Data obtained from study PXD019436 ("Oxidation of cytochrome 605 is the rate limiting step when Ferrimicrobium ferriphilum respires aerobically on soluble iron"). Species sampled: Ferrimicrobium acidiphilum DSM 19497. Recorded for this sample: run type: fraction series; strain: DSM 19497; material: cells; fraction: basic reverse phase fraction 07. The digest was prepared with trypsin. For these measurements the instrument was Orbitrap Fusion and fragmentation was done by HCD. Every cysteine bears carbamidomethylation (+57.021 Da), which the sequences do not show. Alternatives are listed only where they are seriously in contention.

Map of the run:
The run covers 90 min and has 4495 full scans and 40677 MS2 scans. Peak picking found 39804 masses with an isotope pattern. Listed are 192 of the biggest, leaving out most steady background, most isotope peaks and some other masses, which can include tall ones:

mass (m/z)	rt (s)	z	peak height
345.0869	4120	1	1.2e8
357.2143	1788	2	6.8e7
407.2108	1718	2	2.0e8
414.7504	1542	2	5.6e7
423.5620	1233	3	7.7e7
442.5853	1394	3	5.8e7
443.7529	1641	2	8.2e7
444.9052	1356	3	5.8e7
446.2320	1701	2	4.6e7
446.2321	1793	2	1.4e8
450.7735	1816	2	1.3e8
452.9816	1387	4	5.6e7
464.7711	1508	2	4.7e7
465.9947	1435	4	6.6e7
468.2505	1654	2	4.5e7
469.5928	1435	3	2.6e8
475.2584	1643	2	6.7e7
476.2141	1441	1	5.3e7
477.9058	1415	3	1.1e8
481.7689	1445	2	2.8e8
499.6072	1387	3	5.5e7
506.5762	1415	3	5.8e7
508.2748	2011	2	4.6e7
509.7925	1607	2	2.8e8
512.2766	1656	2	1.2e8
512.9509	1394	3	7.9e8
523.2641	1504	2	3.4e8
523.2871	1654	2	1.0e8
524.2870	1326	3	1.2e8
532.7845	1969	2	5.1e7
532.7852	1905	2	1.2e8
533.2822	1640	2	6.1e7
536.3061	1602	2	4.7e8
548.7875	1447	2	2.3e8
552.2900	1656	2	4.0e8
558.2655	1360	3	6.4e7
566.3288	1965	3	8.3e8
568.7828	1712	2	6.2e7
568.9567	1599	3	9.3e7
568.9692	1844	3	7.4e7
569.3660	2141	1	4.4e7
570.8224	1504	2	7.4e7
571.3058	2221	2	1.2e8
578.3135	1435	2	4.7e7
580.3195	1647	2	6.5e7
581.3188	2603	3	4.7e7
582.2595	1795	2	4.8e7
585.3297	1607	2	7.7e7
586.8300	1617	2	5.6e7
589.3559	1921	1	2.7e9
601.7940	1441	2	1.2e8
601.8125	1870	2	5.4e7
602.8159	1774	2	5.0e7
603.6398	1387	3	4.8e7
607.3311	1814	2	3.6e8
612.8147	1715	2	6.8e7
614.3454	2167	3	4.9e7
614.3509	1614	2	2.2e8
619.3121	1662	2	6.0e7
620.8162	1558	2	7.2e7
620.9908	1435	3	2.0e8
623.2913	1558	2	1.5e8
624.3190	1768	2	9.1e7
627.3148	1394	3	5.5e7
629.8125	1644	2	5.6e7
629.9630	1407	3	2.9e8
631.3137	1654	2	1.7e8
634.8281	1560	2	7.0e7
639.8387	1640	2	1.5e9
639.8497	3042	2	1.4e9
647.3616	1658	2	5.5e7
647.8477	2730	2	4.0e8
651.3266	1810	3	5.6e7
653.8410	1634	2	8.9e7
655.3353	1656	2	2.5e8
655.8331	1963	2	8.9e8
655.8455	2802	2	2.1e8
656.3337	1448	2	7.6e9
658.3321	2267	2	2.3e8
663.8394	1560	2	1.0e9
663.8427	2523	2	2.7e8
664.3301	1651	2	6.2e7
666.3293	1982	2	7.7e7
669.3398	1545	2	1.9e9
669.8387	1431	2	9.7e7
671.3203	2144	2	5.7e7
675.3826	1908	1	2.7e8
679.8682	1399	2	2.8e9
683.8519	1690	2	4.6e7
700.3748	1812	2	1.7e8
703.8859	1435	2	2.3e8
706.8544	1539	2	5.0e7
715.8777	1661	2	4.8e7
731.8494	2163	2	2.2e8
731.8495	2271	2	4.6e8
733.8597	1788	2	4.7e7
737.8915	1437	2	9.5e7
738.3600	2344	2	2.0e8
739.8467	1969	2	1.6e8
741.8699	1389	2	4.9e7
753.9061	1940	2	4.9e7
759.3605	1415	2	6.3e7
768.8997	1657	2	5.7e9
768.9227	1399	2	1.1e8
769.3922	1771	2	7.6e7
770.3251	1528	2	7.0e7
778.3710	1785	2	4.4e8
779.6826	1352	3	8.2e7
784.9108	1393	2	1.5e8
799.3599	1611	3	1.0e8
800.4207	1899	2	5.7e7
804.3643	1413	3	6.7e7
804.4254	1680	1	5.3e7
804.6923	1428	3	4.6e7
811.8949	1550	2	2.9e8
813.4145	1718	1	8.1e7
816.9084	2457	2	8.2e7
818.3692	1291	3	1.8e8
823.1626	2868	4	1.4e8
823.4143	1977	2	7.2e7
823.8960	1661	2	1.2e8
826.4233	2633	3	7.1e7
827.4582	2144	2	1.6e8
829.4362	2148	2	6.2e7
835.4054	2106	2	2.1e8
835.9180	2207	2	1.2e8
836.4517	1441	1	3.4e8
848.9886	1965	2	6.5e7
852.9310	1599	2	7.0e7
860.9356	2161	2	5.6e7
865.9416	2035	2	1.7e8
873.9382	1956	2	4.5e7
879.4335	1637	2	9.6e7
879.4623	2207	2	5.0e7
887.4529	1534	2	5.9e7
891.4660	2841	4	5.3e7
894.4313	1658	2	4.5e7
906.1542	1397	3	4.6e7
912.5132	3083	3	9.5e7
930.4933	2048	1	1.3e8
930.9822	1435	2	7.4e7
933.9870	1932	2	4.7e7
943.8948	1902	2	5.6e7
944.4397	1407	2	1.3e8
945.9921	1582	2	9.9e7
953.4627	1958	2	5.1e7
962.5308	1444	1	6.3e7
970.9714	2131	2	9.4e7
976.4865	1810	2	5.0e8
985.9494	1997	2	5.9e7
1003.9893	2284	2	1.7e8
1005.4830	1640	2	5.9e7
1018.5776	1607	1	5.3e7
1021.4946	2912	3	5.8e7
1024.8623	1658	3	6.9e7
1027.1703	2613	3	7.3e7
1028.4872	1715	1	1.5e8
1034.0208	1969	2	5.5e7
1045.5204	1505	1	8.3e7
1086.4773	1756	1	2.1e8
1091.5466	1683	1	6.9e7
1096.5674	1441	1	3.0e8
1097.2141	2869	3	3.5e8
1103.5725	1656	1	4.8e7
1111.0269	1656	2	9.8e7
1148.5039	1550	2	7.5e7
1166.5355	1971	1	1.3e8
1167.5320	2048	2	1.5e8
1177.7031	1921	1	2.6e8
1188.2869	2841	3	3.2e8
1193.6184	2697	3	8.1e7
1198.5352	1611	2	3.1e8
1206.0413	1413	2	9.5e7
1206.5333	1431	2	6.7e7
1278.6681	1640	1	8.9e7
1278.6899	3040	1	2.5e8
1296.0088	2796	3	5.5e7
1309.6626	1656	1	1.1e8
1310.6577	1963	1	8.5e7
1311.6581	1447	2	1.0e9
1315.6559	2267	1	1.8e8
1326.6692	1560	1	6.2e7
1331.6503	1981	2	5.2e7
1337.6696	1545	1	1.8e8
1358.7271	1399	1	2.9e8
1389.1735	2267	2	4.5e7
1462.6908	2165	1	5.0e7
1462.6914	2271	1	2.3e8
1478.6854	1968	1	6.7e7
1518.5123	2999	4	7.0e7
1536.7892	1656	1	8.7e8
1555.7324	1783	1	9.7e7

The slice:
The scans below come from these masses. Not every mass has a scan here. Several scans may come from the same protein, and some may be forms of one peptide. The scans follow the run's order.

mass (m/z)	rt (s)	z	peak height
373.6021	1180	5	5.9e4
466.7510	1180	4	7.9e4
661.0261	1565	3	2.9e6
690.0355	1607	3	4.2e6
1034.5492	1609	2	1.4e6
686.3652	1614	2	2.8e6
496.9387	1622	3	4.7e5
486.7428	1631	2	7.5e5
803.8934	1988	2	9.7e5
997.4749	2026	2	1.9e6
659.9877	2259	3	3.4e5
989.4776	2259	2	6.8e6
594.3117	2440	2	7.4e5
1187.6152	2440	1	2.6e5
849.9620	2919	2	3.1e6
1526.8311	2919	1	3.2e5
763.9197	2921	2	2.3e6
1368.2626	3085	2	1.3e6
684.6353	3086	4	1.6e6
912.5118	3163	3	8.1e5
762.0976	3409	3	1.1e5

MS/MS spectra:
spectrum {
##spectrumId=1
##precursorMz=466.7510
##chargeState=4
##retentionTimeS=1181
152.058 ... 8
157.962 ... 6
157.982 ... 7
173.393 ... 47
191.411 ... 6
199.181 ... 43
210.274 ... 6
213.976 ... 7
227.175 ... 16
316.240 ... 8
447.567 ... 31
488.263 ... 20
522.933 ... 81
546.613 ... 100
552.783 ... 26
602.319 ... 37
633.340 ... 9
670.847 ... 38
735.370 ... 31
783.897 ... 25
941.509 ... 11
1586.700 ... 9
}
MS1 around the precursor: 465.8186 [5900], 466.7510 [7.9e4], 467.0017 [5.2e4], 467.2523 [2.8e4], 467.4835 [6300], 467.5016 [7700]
Putative peptide: LLAPQ[Deamidated]HVEPSRPPHER - fairly high
Peak annotations:
| m/z | ion |
|---|---|
| 546.613 | y14+++ |
| 522.933 | y13+++ |
| 199.181 | a2 |
| 670.847 | y11++ |
| 602.319 | y10++ |
| 447.567 | y11+++ |
| 735.370 | y12++ |
| 552.783 | y9++ |
| 783.897 | y13++ |
| 488.263 | y8++ |
| 227.175 | b2 |

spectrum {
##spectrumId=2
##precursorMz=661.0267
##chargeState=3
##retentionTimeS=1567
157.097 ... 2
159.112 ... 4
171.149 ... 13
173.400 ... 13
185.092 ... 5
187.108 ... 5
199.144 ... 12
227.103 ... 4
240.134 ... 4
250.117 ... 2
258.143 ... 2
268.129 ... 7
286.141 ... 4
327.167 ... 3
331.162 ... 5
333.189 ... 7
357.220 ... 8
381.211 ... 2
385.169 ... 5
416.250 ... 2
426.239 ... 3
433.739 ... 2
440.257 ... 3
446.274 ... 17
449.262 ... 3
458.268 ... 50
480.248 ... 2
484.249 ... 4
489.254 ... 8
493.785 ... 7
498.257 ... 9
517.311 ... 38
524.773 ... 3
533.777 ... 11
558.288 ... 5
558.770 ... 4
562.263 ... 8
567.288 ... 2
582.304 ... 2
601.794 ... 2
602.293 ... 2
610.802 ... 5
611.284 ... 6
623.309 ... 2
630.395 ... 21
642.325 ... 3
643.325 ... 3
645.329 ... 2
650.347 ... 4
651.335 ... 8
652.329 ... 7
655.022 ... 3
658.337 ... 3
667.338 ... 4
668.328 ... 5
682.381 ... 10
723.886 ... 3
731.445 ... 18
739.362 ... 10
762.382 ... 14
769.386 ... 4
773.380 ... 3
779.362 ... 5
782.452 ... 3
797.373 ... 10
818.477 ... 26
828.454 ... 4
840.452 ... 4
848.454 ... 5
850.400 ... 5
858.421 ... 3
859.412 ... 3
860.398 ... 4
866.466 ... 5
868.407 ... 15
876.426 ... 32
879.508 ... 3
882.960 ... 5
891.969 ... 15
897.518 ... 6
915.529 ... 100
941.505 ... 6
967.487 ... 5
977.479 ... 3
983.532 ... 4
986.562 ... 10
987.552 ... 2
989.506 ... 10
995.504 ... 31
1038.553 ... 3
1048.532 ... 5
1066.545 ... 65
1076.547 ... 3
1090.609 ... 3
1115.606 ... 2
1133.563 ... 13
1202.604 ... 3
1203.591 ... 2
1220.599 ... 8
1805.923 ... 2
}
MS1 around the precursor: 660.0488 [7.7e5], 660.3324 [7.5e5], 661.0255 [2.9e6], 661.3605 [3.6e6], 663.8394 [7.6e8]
Putative peptide: VVEKPEPSEAPSTLAITGR - high
Peak annotations:
| m/z | ion |
|---|---|
| 915.529 | y9 |
| 1066.545 | b10 |
| 458.268 | y9++ |
| 517.311 | y5 |
| 995.504 | b9 |
| 818.477 | y8 |
| 630.395 | y6 |
| 731.445 | y7 |
| 446.274 | y4 |
| 891.969 | y17++ |
| 171.149 | a2 |
| 199.144 | b2 |
| 533.777 | b10++ |
| 682.381 | b6 |
| 986.562 | y10 |
| 498.257 | b9++ |
| 489.254 | b9-H2O++ |
| 357.220 | y7-H2O++ |
| 493.785 | y10++ |
| 268.129 | internal PST-H2O |
| 333.189 | y3 |
| 897.518 | y9-H2O |
| 941.505 | y18++ |
| 848.454 | b8-H2O |
| 1048.532 | b10-H2O |
| 185.092 | internal PS |
| 882.960 | y17-H2O++ |
| 866.466 | b8 |
| 286.141 | internal PST |
| 227.103 | internal PE |
| 240.134 | internal EK-H2O |
| 650.347 | y13++ |
| 667.338 | b13-H2O++ |
| 1038.553 | a10 |
| 524.773 | b10-H2O++ |
| 449.262 | y9-H2O++ |
| 723.886 | b14-H2O++ |
| 655.022 | precursor-H2O+++ |
| 381.211 | b7-H2O++ |
| 1115.606 | y11 |
| 582.304 | b11++ |
| 258.143 | internal EK |
| 433.739 | b8++ |
| 157.097 | internal PS-CO |

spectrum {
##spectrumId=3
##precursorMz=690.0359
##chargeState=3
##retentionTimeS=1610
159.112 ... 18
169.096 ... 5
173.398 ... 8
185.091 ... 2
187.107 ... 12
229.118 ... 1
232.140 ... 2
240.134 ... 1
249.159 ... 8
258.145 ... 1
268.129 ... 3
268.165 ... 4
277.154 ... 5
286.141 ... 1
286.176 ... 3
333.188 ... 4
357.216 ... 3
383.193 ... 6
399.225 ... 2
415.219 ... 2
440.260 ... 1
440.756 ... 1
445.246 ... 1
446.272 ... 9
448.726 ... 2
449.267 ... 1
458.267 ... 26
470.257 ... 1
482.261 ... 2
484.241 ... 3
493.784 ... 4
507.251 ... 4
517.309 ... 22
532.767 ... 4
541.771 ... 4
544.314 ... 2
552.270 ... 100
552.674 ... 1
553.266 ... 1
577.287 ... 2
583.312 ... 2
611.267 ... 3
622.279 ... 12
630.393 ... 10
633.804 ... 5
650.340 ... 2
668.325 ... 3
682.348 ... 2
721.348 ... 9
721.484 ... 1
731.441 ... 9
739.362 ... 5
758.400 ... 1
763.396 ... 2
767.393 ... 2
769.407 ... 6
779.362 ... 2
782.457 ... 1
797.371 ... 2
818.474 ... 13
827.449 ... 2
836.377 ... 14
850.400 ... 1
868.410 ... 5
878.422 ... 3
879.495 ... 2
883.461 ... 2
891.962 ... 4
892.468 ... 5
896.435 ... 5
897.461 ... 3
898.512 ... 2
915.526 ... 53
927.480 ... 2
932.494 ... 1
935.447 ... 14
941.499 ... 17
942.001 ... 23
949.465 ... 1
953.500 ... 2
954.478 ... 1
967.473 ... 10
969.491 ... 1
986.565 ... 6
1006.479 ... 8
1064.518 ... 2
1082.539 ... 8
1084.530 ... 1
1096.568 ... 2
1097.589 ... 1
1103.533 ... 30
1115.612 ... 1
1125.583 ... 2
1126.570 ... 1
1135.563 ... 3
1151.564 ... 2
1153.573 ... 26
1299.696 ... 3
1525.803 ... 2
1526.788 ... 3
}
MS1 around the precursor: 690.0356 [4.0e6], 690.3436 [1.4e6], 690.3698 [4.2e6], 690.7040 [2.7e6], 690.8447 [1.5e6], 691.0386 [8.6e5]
Against scan 2, the neutral mass is about 87.03 Da heavier. The peaks in common include that scan's y8, y9, y9++, y10, y10++, y11, y17++ and y18++. Shifted by that mass, divided by the ion's charge: that scan's b2 to 286.176 (b3 here), b6 to 769.407 (b7 here), b8 to 953.500 (b9 here), b9 to 1082.539 (b10 here), b9++ to 541.771 (b10++ here).
Putative peptide: SVVEKPEPSEAPSTLAITGR - high
Peak annotations:
| m/z | ion |
|---|---|
| 915.526 | y9 |
| 458.267 | y9++ |
| 1153.573 | b11 |
| 942.001 | y18++ isotope |
| 517.309 | y5 |
| 159.112 | a2 |
| 941.499 | y18++ |
| 818.474 | y8 |
| 187.107 | b2 |
| 630.393 | y6 |
| 446.272 | y4 |
| 731.441 | y7 |
| 1082.539 | b10 |
| 769.407 | b7 |
| 986.565 | y10 |
| 169.096 | b2-H2O |
| 892.468 | y17++ isotope |
| 532.767 | b10-H2O++ |
| 541.771 | b10++ |
| 333.188 | y3 |
| 493.784 | y10++ |
| 268.165 | b3-H2O |
| 891.962 | y17++ |
| 268.129 | internal PST-H2O |
| 1135.563 | b11-H2O |
| 484.241 | internal EKPE |
| 357.216 | y7-H2O++ |
| 1299.696 | y13 |
| 611.267 | internal PEPSEA |
| 286.176 | b3 |
| 827.449 | y16++ |
| 415.219 | b4 |
| 763.396 | y15++ |
| 953.500 | b9 |
| 185.091 | internal PS |
| 577.287 | b11++ |
| 767.393 | b15-H2O++ |
| 1125.583 | a11 |
| 1064.518 | b10-H2O |
| 399.225 | internal PSTL |
| 232.140 | y2 |
| 470.257 | internal PSTLA |
| 932.494 | y18-H2O++ |
| 286.141 | internal PST |
| 258.145 | internal EK |
| 240.134 | internal EK-H2O |
| 1115.612 | y11 |
| 229.118 | internal VE |
| 1097.589 | y11-H2O |

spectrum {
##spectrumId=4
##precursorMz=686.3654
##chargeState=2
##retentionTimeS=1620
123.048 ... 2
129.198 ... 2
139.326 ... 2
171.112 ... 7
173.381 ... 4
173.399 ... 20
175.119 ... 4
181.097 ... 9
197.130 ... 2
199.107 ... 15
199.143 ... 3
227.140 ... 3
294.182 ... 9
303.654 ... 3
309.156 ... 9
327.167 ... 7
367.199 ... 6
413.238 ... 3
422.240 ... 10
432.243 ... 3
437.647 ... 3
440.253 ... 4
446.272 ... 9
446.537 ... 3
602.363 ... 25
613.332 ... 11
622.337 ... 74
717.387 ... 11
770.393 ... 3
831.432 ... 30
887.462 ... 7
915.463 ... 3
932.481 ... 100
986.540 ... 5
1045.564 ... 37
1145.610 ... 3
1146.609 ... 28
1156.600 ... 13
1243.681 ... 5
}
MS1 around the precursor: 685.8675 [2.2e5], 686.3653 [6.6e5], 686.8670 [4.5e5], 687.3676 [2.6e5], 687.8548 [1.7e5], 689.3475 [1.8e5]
Putative peptide: GAPTITNDGVSIAR - high
Peak annotations:
| m/z | ion |
|---|---|
| 932.481 | y9 |
| 622.337 | y12++ |
| 1045.564 | y10 |
| 831.432 | y8 |
| 1146.609 | y11 |
| 602.363 | y6 |
| 199.107 | internal PT |
| 717.387 | y7 |
| 613.332 | y12-H2O++ |
| 422.240 | b5-H2O |
| 309.156 | b4-H2O |
| 446.272 | y4 |
| 181.097 | internal PT-H2O |
| 171.112 | internal PT-CO |
| 327.167 | b4 |
| 440.253 | b5 |
| 175.119 | y1 |
| 413.238 | internal PTIT |
| 915.463 | y9-NH3 |

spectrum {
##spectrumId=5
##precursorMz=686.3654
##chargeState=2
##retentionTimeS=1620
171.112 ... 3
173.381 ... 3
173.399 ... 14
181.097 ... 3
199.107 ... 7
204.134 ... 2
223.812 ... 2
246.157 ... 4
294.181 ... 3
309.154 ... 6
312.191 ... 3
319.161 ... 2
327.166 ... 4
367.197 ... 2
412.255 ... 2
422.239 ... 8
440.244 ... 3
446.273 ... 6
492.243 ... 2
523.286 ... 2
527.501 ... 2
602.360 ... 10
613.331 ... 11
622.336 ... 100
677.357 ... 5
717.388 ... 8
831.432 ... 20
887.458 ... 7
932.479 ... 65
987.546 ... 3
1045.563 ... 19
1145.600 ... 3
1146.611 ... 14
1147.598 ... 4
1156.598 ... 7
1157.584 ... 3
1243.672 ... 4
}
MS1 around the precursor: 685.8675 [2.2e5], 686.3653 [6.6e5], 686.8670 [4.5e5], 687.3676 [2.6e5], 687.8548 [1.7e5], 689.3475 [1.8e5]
The same precursor as scan 4 and at about the same time. Recurring here: scan 4's y4, y6, y7, y8, y9, y10, y11 and y12++.
Putative peptide: GAPTITNDGVSIAR - high
Peak annotations:
| m/z | ion |
|---|---|
| 622.336 | y12++ |
| 932.479 | y9 |
| 831.432 | y8 |
| 1045.563 | y10 |
| 1146.611 | y11 |
| 613.331 | y12-H2O++ |
| 602.360 | y6 |
| 717.388 | y7 |
| 422.239 | b5-H2O |
| 199.107 | internal PT |
| 446.273 | y4 |
| 309.154 | b4-H2O |
| 677.357 | precursor-H2O++ |
| 1243.672 | y12 |
| 327.166 | b4 |
| 246.157 | y2 |
| 294.181 | internal PTI-H2O |
| 171.112 | internal PT-CO |
| 181.097 | internal PT-H2O |
| 312.191 | internal PTI |
| 523.286 | y10++ |

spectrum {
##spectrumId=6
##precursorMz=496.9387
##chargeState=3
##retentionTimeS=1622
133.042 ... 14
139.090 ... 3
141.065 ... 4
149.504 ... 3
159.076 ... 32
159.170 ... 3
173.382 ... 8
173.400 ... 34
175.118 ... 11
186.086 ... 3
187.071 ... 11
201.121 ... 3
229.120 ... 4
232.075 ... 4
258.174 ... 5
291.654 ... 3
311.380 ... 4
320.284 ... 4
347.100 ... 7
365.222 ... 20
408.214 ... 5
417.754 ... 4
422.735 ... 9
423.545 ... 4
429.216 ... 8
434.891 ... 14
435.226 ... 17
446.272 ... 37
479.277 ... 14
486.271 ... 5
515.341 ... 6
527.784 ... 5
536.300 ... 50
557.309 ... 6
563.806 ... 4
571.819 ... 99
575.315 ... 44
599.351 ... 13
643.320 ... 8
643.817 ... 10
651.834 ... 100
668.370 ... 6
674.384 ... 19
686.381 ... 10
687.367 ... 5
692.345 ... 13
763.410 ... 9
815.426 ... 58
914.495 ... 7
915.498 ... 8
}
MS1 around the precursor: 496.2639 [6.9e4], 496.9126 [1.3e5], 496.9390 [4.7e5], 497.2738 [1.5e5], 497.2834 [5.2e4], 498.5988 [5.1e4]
Putative peptide: VRETLSEVEGTLR - high
Peak annotations:
| m/z | ion |
|---|---|
| 815.426 | b7 |
| 575.315 | y5 |
| 446.272 | y4 |
| 674.384 | y6 |
| 599.351 | b5 |
| 175.118 | y1 |
| 686.381 | b6 |
| 915.498 | b8 isotope |
| 914.495 | b8 |
| 668.370 | b6-H2O |
| 557.309 | y5-H2O |
| 486.271 | b4 |
| 408.214 | b7++ |

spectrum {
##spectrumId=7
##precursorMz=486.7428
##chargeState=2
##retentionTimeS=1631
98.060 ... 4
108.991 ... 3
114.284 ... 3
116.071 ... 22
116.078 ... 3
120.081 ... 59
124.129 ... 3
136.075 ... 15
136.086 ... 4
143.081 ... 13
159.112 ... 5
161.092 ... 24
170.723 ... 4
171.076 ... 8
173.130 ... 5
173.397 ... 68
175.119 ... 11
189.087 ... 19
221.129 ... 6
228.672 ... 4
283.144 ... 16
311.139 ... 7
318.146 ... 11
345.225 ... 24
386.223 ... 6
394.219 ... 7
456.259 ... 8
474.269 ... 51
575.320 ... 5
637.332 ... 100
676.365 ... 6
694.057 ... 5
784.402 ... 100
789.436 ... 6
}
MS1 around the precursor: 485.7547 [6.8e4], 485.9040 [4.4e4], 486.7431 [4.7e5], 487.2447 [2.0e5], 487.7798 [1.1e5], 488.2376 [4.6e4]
Putative peptide: STFYEGLR - high
Peak annotations:
| m/z | ion |
|---|---|
| 637.332 | y5 |
| 784.402 | y6 |
| 120.081 | imm. F |
| 474.269 | y4 |
| 345.225 | y3 |
| 161.092 | a2 |
| 189.087 | b2 |
| 283.144 | internal FY-CO |
| 136.075 | imm. Y |
| 318.146 | b3-H2O |
| 175.119 | y1 |
| 171.076 | b2-H2O |
| 456.259 | y4-H2O |
| 311.139 | internal FY |

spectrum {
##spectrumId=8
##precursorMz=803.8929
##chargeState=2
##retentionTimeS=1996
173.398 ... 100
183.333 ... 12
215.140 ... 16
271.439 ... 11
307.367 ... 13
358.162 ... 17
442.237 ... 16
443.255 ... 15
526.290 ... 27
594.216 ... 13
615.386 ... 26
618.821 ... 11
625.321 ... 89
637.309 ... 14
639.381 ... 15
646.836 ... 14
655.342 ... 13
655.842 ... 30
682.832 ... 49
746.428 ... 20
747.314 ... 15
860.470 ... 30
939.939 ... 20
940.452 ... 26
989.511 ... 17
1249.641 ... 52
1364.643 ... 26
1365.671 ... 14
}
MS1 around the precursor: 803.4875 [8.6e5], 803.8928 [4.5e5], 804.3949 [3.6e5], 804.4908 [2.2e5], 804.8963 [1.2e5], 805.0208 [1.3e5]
Putative peptide: LEDPYENMGAQLVK - fairly high
Peak annotations:
| m/z | ion |
|---|---|
| 625.321 | y11++ |
| 1249.641 | y11 |
| 682.832 | y12++ |
| 860.470 | y8 |
| 615.386 | y6 |
| 1364.643 | y12 |
| 746.428 | y7 |
| 989.511 | y9 |
| 358.162 | b3 |
| 215.140 | a2 |
| 747.314 | b6 |

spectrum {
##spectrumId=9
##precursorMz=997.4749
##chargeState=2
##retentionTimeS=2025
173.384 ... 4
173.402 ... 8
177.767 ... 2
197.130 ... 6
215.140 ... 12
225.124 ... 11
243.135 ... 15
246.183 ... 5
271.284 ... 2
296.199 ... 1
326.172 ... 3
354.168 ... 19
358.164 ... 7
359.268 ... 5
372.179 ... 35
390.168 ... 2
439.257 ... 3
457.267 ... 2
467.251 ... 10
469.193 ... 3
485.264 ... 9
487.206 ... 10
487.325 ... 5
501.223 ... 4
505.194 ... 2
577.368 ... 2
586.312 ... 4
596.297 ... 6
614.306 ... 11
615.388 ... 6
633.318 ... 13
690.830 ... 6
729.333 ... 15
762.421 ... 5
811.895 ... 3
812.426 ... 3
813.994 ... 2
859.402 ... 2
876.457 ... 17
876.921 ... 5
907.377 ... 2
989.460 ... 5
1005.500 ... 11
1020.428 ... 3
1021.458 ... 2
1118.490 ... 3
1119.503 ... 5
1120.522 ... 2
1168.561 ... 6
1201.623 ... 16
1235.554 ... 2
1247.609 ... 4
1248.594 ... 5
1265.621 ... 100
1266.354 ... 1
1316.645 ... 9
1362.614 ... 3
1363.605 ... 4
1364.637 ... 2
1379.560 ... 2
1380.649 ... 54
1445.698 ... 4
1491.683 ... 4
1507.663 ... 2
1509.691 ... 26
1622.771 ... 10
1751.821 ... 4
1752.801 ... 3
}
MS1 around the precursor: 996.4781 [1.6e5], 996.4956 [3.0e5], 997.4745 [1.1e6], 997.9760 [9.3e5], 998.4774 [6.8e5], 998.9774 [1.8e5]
Putative peptide: EIELEDPYENM[Oxidation]GAQLVK - high
Peak annotations:
| m/z | ion |
|---|---|
| 1265.621 | y11 |
| 1380.649 | y12 |
| 372.179 | b3 |
| 1509.691 | y13 |
| 354.168 | b3-H2O |
| 876.457 | y8 |
| 1201.623 | y11-CH4SO |
| 243.135 | b2 |
| 729.333 | b6 |
| 633.318 | y11++ |
| 215.140 | a2 |
| 1005.500 | y9 |
| 614.306 | b5 |
| 225.124 | b2-H2O |
| 487.206 | internal ELED |
| 467.251 | b4-H2O |
| 1622.771 | y14 |
| 485.264 | b4 |
| 1316.645 | y12-CH4SO |
| 358.164 | internal LED |
| 690.830 | y12++ |
| 615.388 | y6 |
| 1168.561 | y10 |
| 596.297 | b5-H2O |
| 246.183 | y2 |
| 359.268 | y3 |
| 989.460 | b8 |
| 1248.594 | y11-NH3 |
| 762.421 | y7 |
| 487.325 | y4 |
| 1445.698 | y13-CH4SO |
| 1247.609 | y11-H2O |
| 1491.683 | y13-H2O |
| 1363.605 | y12-NH3 |
| 1751.821 | y15 |
| 586.312 | a5 |
| 811.895 | y14++ |
| 1118.490 | b9 |
| 505.194 | internal EDPY |
| 457.267 | a4 |
| 1379.560 | b11 |
| 390.168 | internal PYE |

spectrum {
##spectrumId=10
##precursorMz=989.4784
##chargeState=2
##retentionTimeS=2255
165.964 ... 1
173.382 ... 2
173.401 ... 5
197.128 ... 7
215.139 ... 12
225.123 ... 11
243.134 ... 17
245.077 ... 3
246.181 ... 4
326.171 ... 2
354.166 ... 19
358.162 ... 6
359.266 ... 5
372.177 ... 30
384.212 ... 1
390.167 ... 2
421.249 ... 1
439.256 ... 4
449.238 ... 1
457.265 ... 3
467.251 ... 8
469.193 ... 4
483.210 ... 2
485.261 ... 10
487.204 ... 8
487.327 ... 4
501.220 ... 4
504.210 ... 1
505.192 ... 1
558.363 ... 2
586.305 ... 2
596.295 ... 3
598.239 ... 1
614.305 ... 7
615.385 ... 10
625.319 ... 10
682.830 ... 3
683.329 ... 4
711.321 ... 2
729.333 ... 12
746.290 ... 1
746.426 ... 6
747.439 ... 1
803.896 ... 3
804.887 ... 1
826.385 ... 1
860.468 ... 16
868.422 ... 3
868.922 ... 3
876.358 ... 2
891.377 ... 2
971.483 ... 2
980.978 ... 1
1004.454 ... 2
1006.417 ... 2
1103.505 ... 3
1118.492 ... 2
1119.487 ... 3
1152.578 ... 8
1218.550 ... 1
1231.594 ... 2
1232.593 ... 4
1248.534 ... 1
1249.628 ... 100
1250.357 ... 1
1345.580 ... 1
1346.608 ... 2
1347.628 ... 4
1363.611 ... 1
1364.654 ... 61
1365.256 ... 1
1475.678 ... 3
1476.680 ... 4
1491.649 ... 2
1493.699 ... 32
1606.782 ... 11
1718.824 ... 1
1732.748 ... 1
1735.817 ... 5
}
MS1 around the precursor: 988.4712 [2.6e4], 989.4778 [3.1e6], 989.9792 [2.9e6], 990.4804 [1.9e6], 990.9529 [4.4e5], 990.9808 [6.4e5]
Relative to scan 9, the neutral mass is about 15.99 Da lighter. Shared peaks include scan 9's b4, b5, b6, b9, y2, y3, y4 and y6. Shifted by that mass, divided by the ion's charge: scan 9's y7 to 746.426, y8 to 860.468, y10 to 1152.578, y11 to 1249.628, y11++ to 625.319.
Putative peptide: EIELEDPYENMGAQLVK - high
Peak annotations:
| m/z | ion |
|---|---|
| 1249.628 | y11 |
| 1364.654 | y12 |
| 1493.699 | y13 |
| 372.177 | b3 |
| 354.166 | b3-H2O |
| 243.134 | b2 |
| 860.468 | y8 |
| 215.139 | a2 |
| 729.333 | b6 |
| 1606.782 | y14 |
| 225.123 | b2-H2O |
| 625.319 | y11++ |
| 615.385 | y6 |
| 485.261 | b4 |
| 487.204 | internal ELED |
| 467.251 | b4-H2O |
| 1152.578 | y10 |
| 614.305 | b5 |
| 358.162 | internal LED |
| 746.426 | y7 |
| 359.266 | y3 |
| 1735.817 | y15 |
| 487.327 | y4 |
| 1232.593 | y11-NH3 |
| 1347.628 | y12-NH3 |
| 246.181 | y2 |
| 683.329 | y12++ isotope |
| 1476.680 | y13-NH3 |
| 596.295 | b5-H2O |
| 682.830 | y12++ |
| 457.265 | a4 |
| 1119.487 | b9 isotope |
| 868.922 | y15++ isotope |
| 245.077 | internal ED |
| 803.896 | y14++ |
| 1475.678 | y13-H2O |
| 868.422 | y15++ |
| 711.321 | b6-H2O |
| 1118.492 | b9 |
| 558.363 | y5 |
| 390.167 | internal PYE |
| 504.210 | internal PYEN |
| 826.385 | b7 |
| 505.192 | internal EDPY |

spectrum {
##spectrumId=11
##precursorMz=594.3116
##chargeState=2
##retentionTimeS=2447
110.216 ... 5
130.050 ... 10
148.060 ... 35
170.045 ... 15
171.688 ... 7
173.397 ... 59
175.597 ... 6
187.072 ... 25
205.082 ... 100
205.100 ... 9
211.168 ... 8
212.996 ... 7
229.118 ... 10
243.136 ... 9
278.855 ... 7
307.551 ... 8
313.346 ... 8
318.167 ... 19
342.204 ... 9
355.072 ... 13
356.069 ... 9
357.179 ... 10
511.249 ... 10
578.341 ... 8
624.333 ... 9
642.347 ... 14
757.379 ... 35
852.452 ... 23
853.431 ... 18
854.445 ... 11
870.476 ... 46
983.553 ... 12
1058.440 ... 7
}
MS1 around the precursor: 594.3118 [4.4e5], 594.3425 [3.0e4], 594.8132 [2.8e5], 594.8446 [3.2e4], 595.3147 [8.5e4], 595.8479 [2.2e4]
Putative peptide: LENATLDLLGE - high
Peak annotations:
| m/z | ion |
|---|---|
| 205.082 | y2 |
| 870.476 | b8 |
| 757.379 | b7 |
| 148.060 | y1 |
| 187.072 | y2-H2O |
| 852.452 | b8-H2O |
| 318.167 | y3 |
| 853.431 | b8-NH3 |
| 642.347 | b6 |
| 983.553 | b9 |
| 357.179 | b3 |
| 229.118 | internal LD |
| 130.050 | y1-H2O |
| 511.249 | b5-H2O |
| 624.333 | b6-H2O |
| 243.136 | b2 |
| 342.204 | internal LDL |

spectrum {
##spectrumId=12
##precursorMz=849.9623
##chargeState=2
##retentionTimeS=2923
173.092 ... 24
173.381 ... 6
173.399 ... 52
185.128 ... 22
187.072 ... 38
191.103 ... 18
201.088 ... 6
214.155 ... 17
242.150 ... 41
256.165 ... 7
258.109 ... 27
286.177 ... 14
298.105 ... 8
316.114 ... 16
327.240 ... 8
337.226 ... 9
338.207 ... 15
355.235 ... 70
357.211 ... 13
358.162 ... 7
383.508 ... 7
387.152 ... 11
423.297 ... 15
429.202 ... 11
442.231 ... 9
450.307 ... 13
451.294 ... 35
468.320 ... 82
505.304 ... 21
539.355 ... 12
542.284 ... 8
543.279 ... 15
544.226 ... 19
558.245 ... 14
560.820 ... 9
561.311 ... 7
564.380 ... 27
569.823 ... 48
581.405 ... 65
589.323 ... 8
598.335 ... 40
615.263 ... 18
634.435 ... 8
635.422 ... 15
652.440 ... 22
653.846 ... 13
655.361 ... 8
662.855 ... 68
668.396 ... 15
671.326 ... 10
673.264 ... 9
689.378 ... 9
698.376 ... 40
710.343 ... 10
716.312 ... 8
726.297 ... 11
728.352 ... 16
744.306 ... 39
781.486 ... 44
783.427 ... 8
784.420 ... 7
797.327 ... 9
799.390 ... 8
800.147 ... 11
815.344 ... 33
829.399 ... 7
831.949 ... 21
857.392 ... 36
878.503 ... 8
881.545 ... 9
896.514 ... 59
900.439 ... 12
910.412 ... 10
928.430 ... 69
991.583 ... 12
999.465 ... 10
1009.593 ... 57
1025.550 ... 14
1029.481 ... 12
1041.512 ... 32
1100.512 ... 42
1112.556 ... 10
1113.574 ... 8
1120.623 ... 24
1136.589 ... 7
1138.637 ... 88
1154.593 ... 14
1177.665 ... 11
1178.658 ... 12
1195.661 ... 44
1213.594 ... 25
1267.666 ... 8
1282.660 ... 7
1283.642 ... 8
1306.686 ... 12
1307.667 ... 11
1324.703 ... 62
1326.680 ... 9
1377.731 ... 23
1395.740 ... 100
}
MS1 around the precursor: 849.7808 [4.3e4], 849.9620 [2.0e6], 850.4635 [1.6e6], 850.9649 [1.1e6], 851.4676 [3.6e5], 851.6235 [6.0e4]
Putative peptide: QLLIIAEDLEGEALAT - high
Peak annotations:
| m/z | ion |
|---|---|
| 1395.740 | b13 |
| 1138.637 | b10 |
| 468.320 | b4 |
| 355.235 | b3 |
| 581.405 | b5 |
| 1324.703 | b12 |
| 896.514 | b8 |
| 1009.593 | b9 |
| 1195.661 | b11 |
| 781.486 | b7 |
| 1100.512 | y11-H2O |
| 242.150 | b2 |
| 187.072 | internal EG |
| 451.294 | b4-NH3 |
| 258.109 | internal GEA |
| 564.380 | b5-NH3 |
| 1213.594 | y12-H2O |
| 1120.623 | b10-H2O |
| 173.092 | y2-H2O |
| 1377.731 | b13-H2O |
| 185.128 | internal IA |
| 652.440 | b6 |
| 191.103 | y2 |
| 214.155 | a2 |
| 316.114 | internal AED |
| 338.207 | b3-NH3 |
| 543.279 | y6-H2O |
| 286.177 | y3-H2O |
| 357.211 | y4-H2O |
| 450.307 | b4-H2O |
| 1306.686 | b12-H2O |
| 1029.481 | y10-H2O |
| 900.439 | y9-H2O |
| 991.583 | b9-H2O |
| 429.202 | internal IAED |
| 1307.667 | b12-NH3 |
| 387.152 | internal EGEA |
| 337.226 | b3-H2O |
| 1326.680 | y13-H2O |
| 878.503 | b8-H2O |
| 327.240 | a3 |
| 298.105 | internal AED-H2O |
| 634.435 | b6-H2O |
| 358.162 | internal EDL |
| 256.165 | internal ALA |
| 201.088 | internal AE |

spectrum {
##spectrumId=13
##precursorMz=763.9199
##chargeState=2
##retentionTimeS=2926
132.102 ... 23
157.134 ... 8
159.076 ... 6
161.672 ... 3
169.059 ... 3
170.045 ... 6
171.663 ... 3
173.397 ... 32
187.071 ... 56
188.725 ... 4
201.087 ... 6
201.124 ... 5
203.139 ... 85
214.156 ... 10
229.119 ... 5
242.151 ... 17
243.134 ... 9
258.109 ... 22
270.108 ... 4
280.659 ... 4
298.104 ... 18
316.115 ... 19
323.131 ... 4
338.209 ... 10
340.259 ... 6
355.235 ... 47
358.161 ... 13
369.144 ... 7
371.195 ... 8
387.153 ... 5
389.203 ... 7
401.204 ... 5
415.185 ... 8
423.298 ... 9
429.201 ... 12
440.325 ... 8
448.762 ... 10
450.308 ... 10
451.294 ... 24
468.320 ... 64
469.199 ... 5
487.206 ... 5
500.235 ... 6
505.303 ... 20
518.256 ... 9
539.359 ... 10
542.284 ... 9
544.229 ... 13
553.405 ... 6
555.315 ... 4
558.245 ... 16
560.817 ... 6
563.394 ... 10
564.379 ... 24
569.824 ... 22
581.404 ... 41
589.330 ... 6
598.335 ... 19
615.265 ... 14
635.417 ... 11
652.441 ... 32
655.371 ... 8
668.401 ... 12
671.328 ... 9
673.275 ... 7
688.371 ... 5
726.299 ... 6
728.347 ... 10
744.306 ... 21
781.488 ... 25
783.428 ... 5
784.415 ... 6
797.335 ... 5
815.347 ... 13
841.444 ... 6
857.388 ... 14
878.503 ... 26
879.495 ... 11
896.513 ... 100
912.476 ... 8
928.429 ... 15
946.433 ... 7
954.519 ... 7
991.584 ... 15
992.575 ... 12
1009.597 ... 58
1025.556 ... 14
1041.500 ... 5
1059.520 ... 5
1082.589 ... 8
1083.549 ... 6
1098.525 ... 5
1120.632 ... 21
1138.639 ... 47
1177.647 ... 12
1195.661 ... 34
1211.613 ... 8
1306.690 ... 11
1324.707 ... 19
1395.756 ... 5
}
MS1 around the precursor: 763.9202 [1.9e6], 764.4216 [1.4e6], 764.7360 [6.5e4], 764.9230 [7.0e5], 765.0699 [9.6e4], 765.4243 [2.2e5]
Against scan 12, the neutral mass is about 172.08 Da lighter. The two peak together, so the shorter may have broken off the longer in the ion source. Recurring here: that scan's b6, b7, b8, b9, b10, b11, b12 and b13.
Putative peptide: QLLIIAEDLEGEAL - high
Peak annotations:
| m/z | ion |
|---|---|
| 896.513 | b8 |
| 203.139 | y2 |
| 468.320 | b4 |
| 1009.597 | b9 |
| 187.071 | internal EG |
| 355.235 | b3 |
| 1138.639 | b10 |
| 581.404 | b5 |
| 1195.661 | b11 |
| 652.441 | b6 |
| 878.503 | b8-H2O |
| 781.488 | b7 |
| 564.379 | b5-NH3 |
| 451.294 | b4-NH3 |
| 132.102 | y1 |
| 258.109 | internal GEA |
| 1120.632 | b10-H2O |
| 316.115 | internal AED |
| 1324.707 | b12 |
| 298.104 | internal AED-H2O |
| 242.151 | b2 |
| 928.429 | y9-H2O |
| 991.584 | b9-H2O |
| 857.388 | y8-H2O |
| 358.161 | internal EDL |
| 992.575 | b9-NH3 |
| 1177.647 | b11-H2O |
| 429.201 | internal IAED |
| 1306.690 | b12-H2O |
| 635.417 | b6-NH3 |
| 879.495 | b8-NH3 |
| 338.209 | b3-NH3 |
| 563.394 | b5-H2O |
| 214.156 | a2 |
| 450.308 | b4-H2O |
| 728.347 | y7-H2O |
| 243.134 | internal LE |
| 440.325 | a4 |
| 371.195 | y4-H2O |
| 415.185 | internal DLEG |
| 946.433 | y9 |
| 389.203 | y4 |
| 201.087 | internal AE |
| 500.235 | y5-H2O |
| 553.405 | a5 |
| 159.076 | internal EG-CO |
| 340.259 | internal LLI |
| 229.119 | internal DL |
| 387.153 | internal EGEA |
| 1395.756 | b13 |
| 1059.520 | y10 |
| 487.206 | internal EDLE |
| 201.124 | internal DL-CO |

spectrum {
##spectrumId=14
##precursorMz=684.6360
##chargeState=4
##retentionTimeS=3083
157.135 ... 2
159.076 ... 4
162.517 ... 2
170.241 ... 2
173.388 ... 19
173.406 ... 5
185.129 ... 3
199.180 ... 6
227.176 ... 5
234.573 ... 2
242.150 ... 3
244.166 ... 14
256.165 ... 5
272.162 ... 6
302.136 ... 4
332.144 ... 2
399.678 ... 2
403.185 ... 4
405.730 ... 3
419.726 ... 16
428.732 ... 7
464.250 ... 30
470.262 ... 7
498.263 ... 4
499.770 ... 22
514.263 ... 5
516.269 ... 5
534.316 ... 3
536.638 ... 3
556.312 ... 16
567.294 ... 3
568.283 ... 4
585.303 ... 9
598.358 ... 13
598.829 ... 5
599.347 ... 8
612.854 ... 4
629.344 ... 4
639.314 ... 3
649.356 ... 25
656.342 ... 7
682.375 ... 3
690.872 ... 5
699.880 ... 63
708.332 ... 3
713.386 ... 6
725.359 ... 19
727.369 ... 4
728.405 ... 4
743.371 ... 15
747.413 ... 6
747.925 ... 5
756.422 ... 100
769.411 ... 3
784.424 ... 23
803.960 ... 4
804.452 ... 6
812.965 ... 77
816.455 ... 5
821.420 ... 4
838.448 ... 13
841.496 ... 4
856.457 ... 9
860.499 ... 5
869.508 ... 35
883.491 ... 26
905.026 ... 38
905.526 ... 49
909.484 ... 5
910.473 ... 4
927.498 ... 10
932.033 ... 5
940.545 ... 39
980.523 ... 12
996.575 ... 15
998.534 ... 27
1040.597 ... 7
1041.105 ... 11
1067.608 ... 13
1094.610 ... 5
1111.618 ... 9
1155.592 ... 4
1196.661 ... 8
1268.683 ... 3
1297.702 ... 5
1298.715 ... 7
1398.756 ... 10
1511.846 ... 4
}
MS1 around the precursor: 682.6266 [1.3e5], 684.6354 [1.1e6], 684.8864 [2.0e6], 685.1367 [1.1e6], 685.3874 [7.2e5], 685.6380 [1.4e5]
Putative peptide: SALQNAASIAALLLTTEALVADKPEPK - high
Peak annotations:
| m/z | ion |
|---|---|
| 756.422 | y14++ |
| 812.965 | y15++ |
| 699.880 | y13++ |
| 905.526 | y17++ isotope |
| 940.545 | y18++ |
| 905.026 | y17++ |
| 869.508 | y16++ |
| 998.534 | b11 |
| 883.491 | y8 |
| 649.356 | y12++ |
| 784.424 | y7 |
| 725.359 | b8-H2O |
| 743.371 | b8 |
| 996.575 | y9 |
| 244.166 | y2 |
| 1067.608 | y10 |
| 838.448 | b9-H2O |
| 598.358 | y5 |
| 980.523 | b11-H2O |
| 1041.105 | y20++ isotope |
| 1398.756 | y13 |
| 927.498 | b10 |
| 1111.618 | b12 |
| 856.457 | b9 |
| 585.303 | b6 |
| 1196.661 | y11 |
| 1040.597 | y20++ |
| 470.262 | y4 |
| 656.342 | b7 |
| 1298.715 | y12 isotope |
| 804.452 | y15-NH3++ |
| 713.386 | y6 |
| 747.413 | y14-H2O++ |
| 199.180 | internal LL-CO |
| 272.162 | b3 |
| 256.165 | internal IAA |
| 1297.702 | y12 |
| 860.499 | y16-H2O++ |
| 690.872 | y13-H2O++ |
| 909.484 | b10-H2O |
| 514.263 | b5 |
| 598.829 | y11++ |
| 227.176 | internal LL |
| 932.033 | y18-NH3++ |
| 803.960 | y15-H2O++ |
| 1511.846 | y14 |
| 910.473 | b10-NH3 |
| 159.076 | b2 |
| 302.136 | internal TEA |
| 403.185 | internal TTEA |
| 639.314 | b7-NH3 |
| 242.150 | internal LQ |
| 567.294 | b6-H2O |
| 534.316 | y10++ |
| 185.129 | internal AL |
| 332.144 | internal TTE |
| 157.135 | internal AL-CO |

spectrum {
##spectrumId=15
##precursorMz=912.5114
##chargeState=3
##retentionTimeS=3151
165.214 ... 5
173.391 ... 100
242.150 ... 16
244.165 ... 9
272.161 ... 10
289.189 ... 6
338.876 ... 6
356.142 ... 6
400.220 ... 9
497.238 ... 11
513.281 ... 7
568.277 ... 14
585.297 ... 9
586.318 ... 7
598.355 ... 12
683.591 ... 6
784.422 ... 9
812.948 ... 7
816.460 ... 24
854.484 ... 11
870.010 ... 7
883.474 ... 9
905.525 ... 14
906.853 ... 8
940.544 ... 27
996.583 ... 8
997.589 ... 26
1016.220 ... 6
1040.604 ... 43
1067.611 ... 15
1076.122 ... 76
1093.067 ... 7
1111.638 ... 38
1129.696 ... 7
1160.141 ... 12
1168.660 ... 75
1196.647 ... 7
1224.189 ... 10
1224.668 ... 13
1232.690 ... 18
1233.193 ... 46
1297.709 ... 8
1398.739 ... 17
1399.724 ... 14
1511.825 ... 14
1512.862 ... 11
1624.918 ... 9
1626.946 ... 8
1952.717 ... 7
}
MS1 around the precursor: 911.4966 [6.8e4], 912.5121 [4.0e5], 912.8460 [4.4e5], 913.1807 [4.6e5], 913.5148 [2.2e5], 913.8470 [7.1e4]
Same neutral mass as scan 14, at another charge. The peaks in common include that scan's y10, y11, y12, y13, y14, y15++, y18++ and y20++.
Putative peptide: SALQNAASIAALLLTTEALVADKPEPK - high
Peak annotations:
| m/z | ion |
|---|---|
| 1076.122 | y21++ |
| 1168.660 | y23++ |
| 1233.193 | y24++ isotope |
| 1040.604 | y20++ |
| 1111.638 | y22++ |
| 940.544 | y18++ |
| 1232.690 | y24++ |
| 1398.739 | y13 |
| 242.150 | internal LQ |
| 1067.611 | y10 |
| 1511.825 | y14 |
| 568.277 | b6-NH3 |
| 1160.141 | y23-NH3++ |
| 598.355 | y5 |
| 497.238 | b5-NH3 |
| 1224.189 | y24-NH3++ |
| 272.161 | b3 |
| 400.220 | b4 |
| 784.422 | y7 |
| 883.474 | y8 |
| 585.297 | b6 |
| 1624.918 | y15 |
| 244.165 | y2 |
| 996.583 | y9 |
| 906.853 | precursor-NH3+++ |
| 1297.709 | y12 |
| 1196.647 | y11 |
| 812.948 | y15++ |

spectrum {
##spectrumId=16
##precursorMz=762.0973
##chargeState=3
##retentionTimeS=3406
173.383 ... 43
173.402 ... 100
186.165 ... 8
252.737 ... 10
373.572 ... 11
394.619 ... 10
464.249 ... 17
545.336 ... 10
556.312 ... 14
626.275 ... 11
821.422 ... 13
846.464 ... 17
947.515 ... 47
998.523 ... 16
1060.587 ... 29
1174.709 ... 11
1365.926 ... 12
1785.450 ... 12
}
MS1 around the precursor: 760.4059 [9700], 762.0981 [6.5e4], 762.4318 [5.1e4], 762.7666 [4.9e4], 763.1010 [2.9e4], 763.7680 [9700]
Relative to scan 15, this peptide measures about 451.24 Da lighter. Shifted by that mass: scan 15's y9 to 545.336 (y5 here), y12 to 846.464 (y8 here), y13 to 947.515 (y9 here), y14 to 1060.587 (y10 here).
Putative peptide: SALQNAASIAALLLTTEALVADK - low
Peak annotations:
| m/z | ion |
|---|---|
| 947.515 | y9 |
| 1060.587 | y10 |
| 846.464 | y8 |
| 998.523 | b11 |
| 545.336 | y5 |

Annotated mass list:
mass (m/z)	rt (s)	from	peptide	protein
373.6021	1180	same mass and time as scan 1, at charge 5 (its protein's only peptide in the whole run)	LLAPQ[Deamidated]HVEPSRPPHER	Putative periplasmic esterase (A0A0D8FWN2) (rests on one peptide)
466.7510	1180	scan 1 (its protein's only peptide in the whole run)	LLAPQ[Deamidated]HVEPSRPPHER	Putative periplasmic esterase (A0A0D8FWN2) (rests on one peptide)
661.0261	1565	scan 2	VVEKPEPSEAPSTLAITGR	gtaB
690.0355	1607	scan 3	SVVEKPEPSEAPSTLAITGR	gtaB
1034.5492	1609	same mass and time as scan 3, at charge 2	SVVEKPEPSEAPSTLAITGR	gtaB
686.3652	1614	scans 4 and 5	GAPTITNDGVSIAR	groEL2
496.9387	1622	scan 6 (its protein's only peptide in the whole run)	VRETLSEVEGTLR	Uncharacterized protein (A0A0D8FWH5) (rests on one peptide)
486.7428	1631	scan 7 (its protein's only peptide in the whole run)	STFYEGLR	polA (rests on one peptide)
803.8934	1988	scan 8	LEDPYENMGAQLVK	groEL2
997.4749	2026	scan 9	EIELEDPYENM[Oxidation]GAQLVK	groEL2
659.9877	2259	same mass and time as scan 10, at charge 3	EIELEDPYENMGAQLVK	groEL2
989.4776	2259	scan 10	EIELEDPYENMGAQLVK	groEL2
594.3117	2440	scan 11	LENATLDLLGE	groEL2
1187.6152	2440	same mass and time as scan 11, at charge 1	LENATLDLLGE	groEL2
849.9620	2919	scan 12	QLLIIAEDLEGEALAT	groEL2
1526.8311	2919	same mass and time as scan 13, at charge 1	QLLIIAEDLEGEAL	groEL2
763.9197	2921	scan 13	QLLIIAEDLEGEAL	groEL2
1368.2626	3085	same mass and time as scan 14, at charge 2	SALQNAASIAALLLTTEALVADKPEPK	groEL2
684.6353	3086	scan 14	SALQNAASIAALLLTTEALVADKPEPK	groEL2
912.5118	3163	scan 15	SALQNAASIAALLLTTEALVADKPEPK	groEL2
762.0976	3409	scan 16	SALQNAASIAALLLTTEALVADK (uncertain)	groEL2, if the peptide is right

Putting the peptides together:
- Scans 2 and 3: 2 peptides of UTP--glucose-1-phosphate uridylyltransferase (gtaB, A0A0D8FWZ8). These scans cover residues 187-206 of its 294 residues.
- Scans 4, 5, 8, 9, 10, 11, 12, 13, 14 and 15: 7 peptides of Chaperonin GroEL (groEL2, A0A0D8FX83). These scans cover residues 44-74, 244-259, 307-317 and 501-527 of its 550 residues. Scan 16 may belong here too.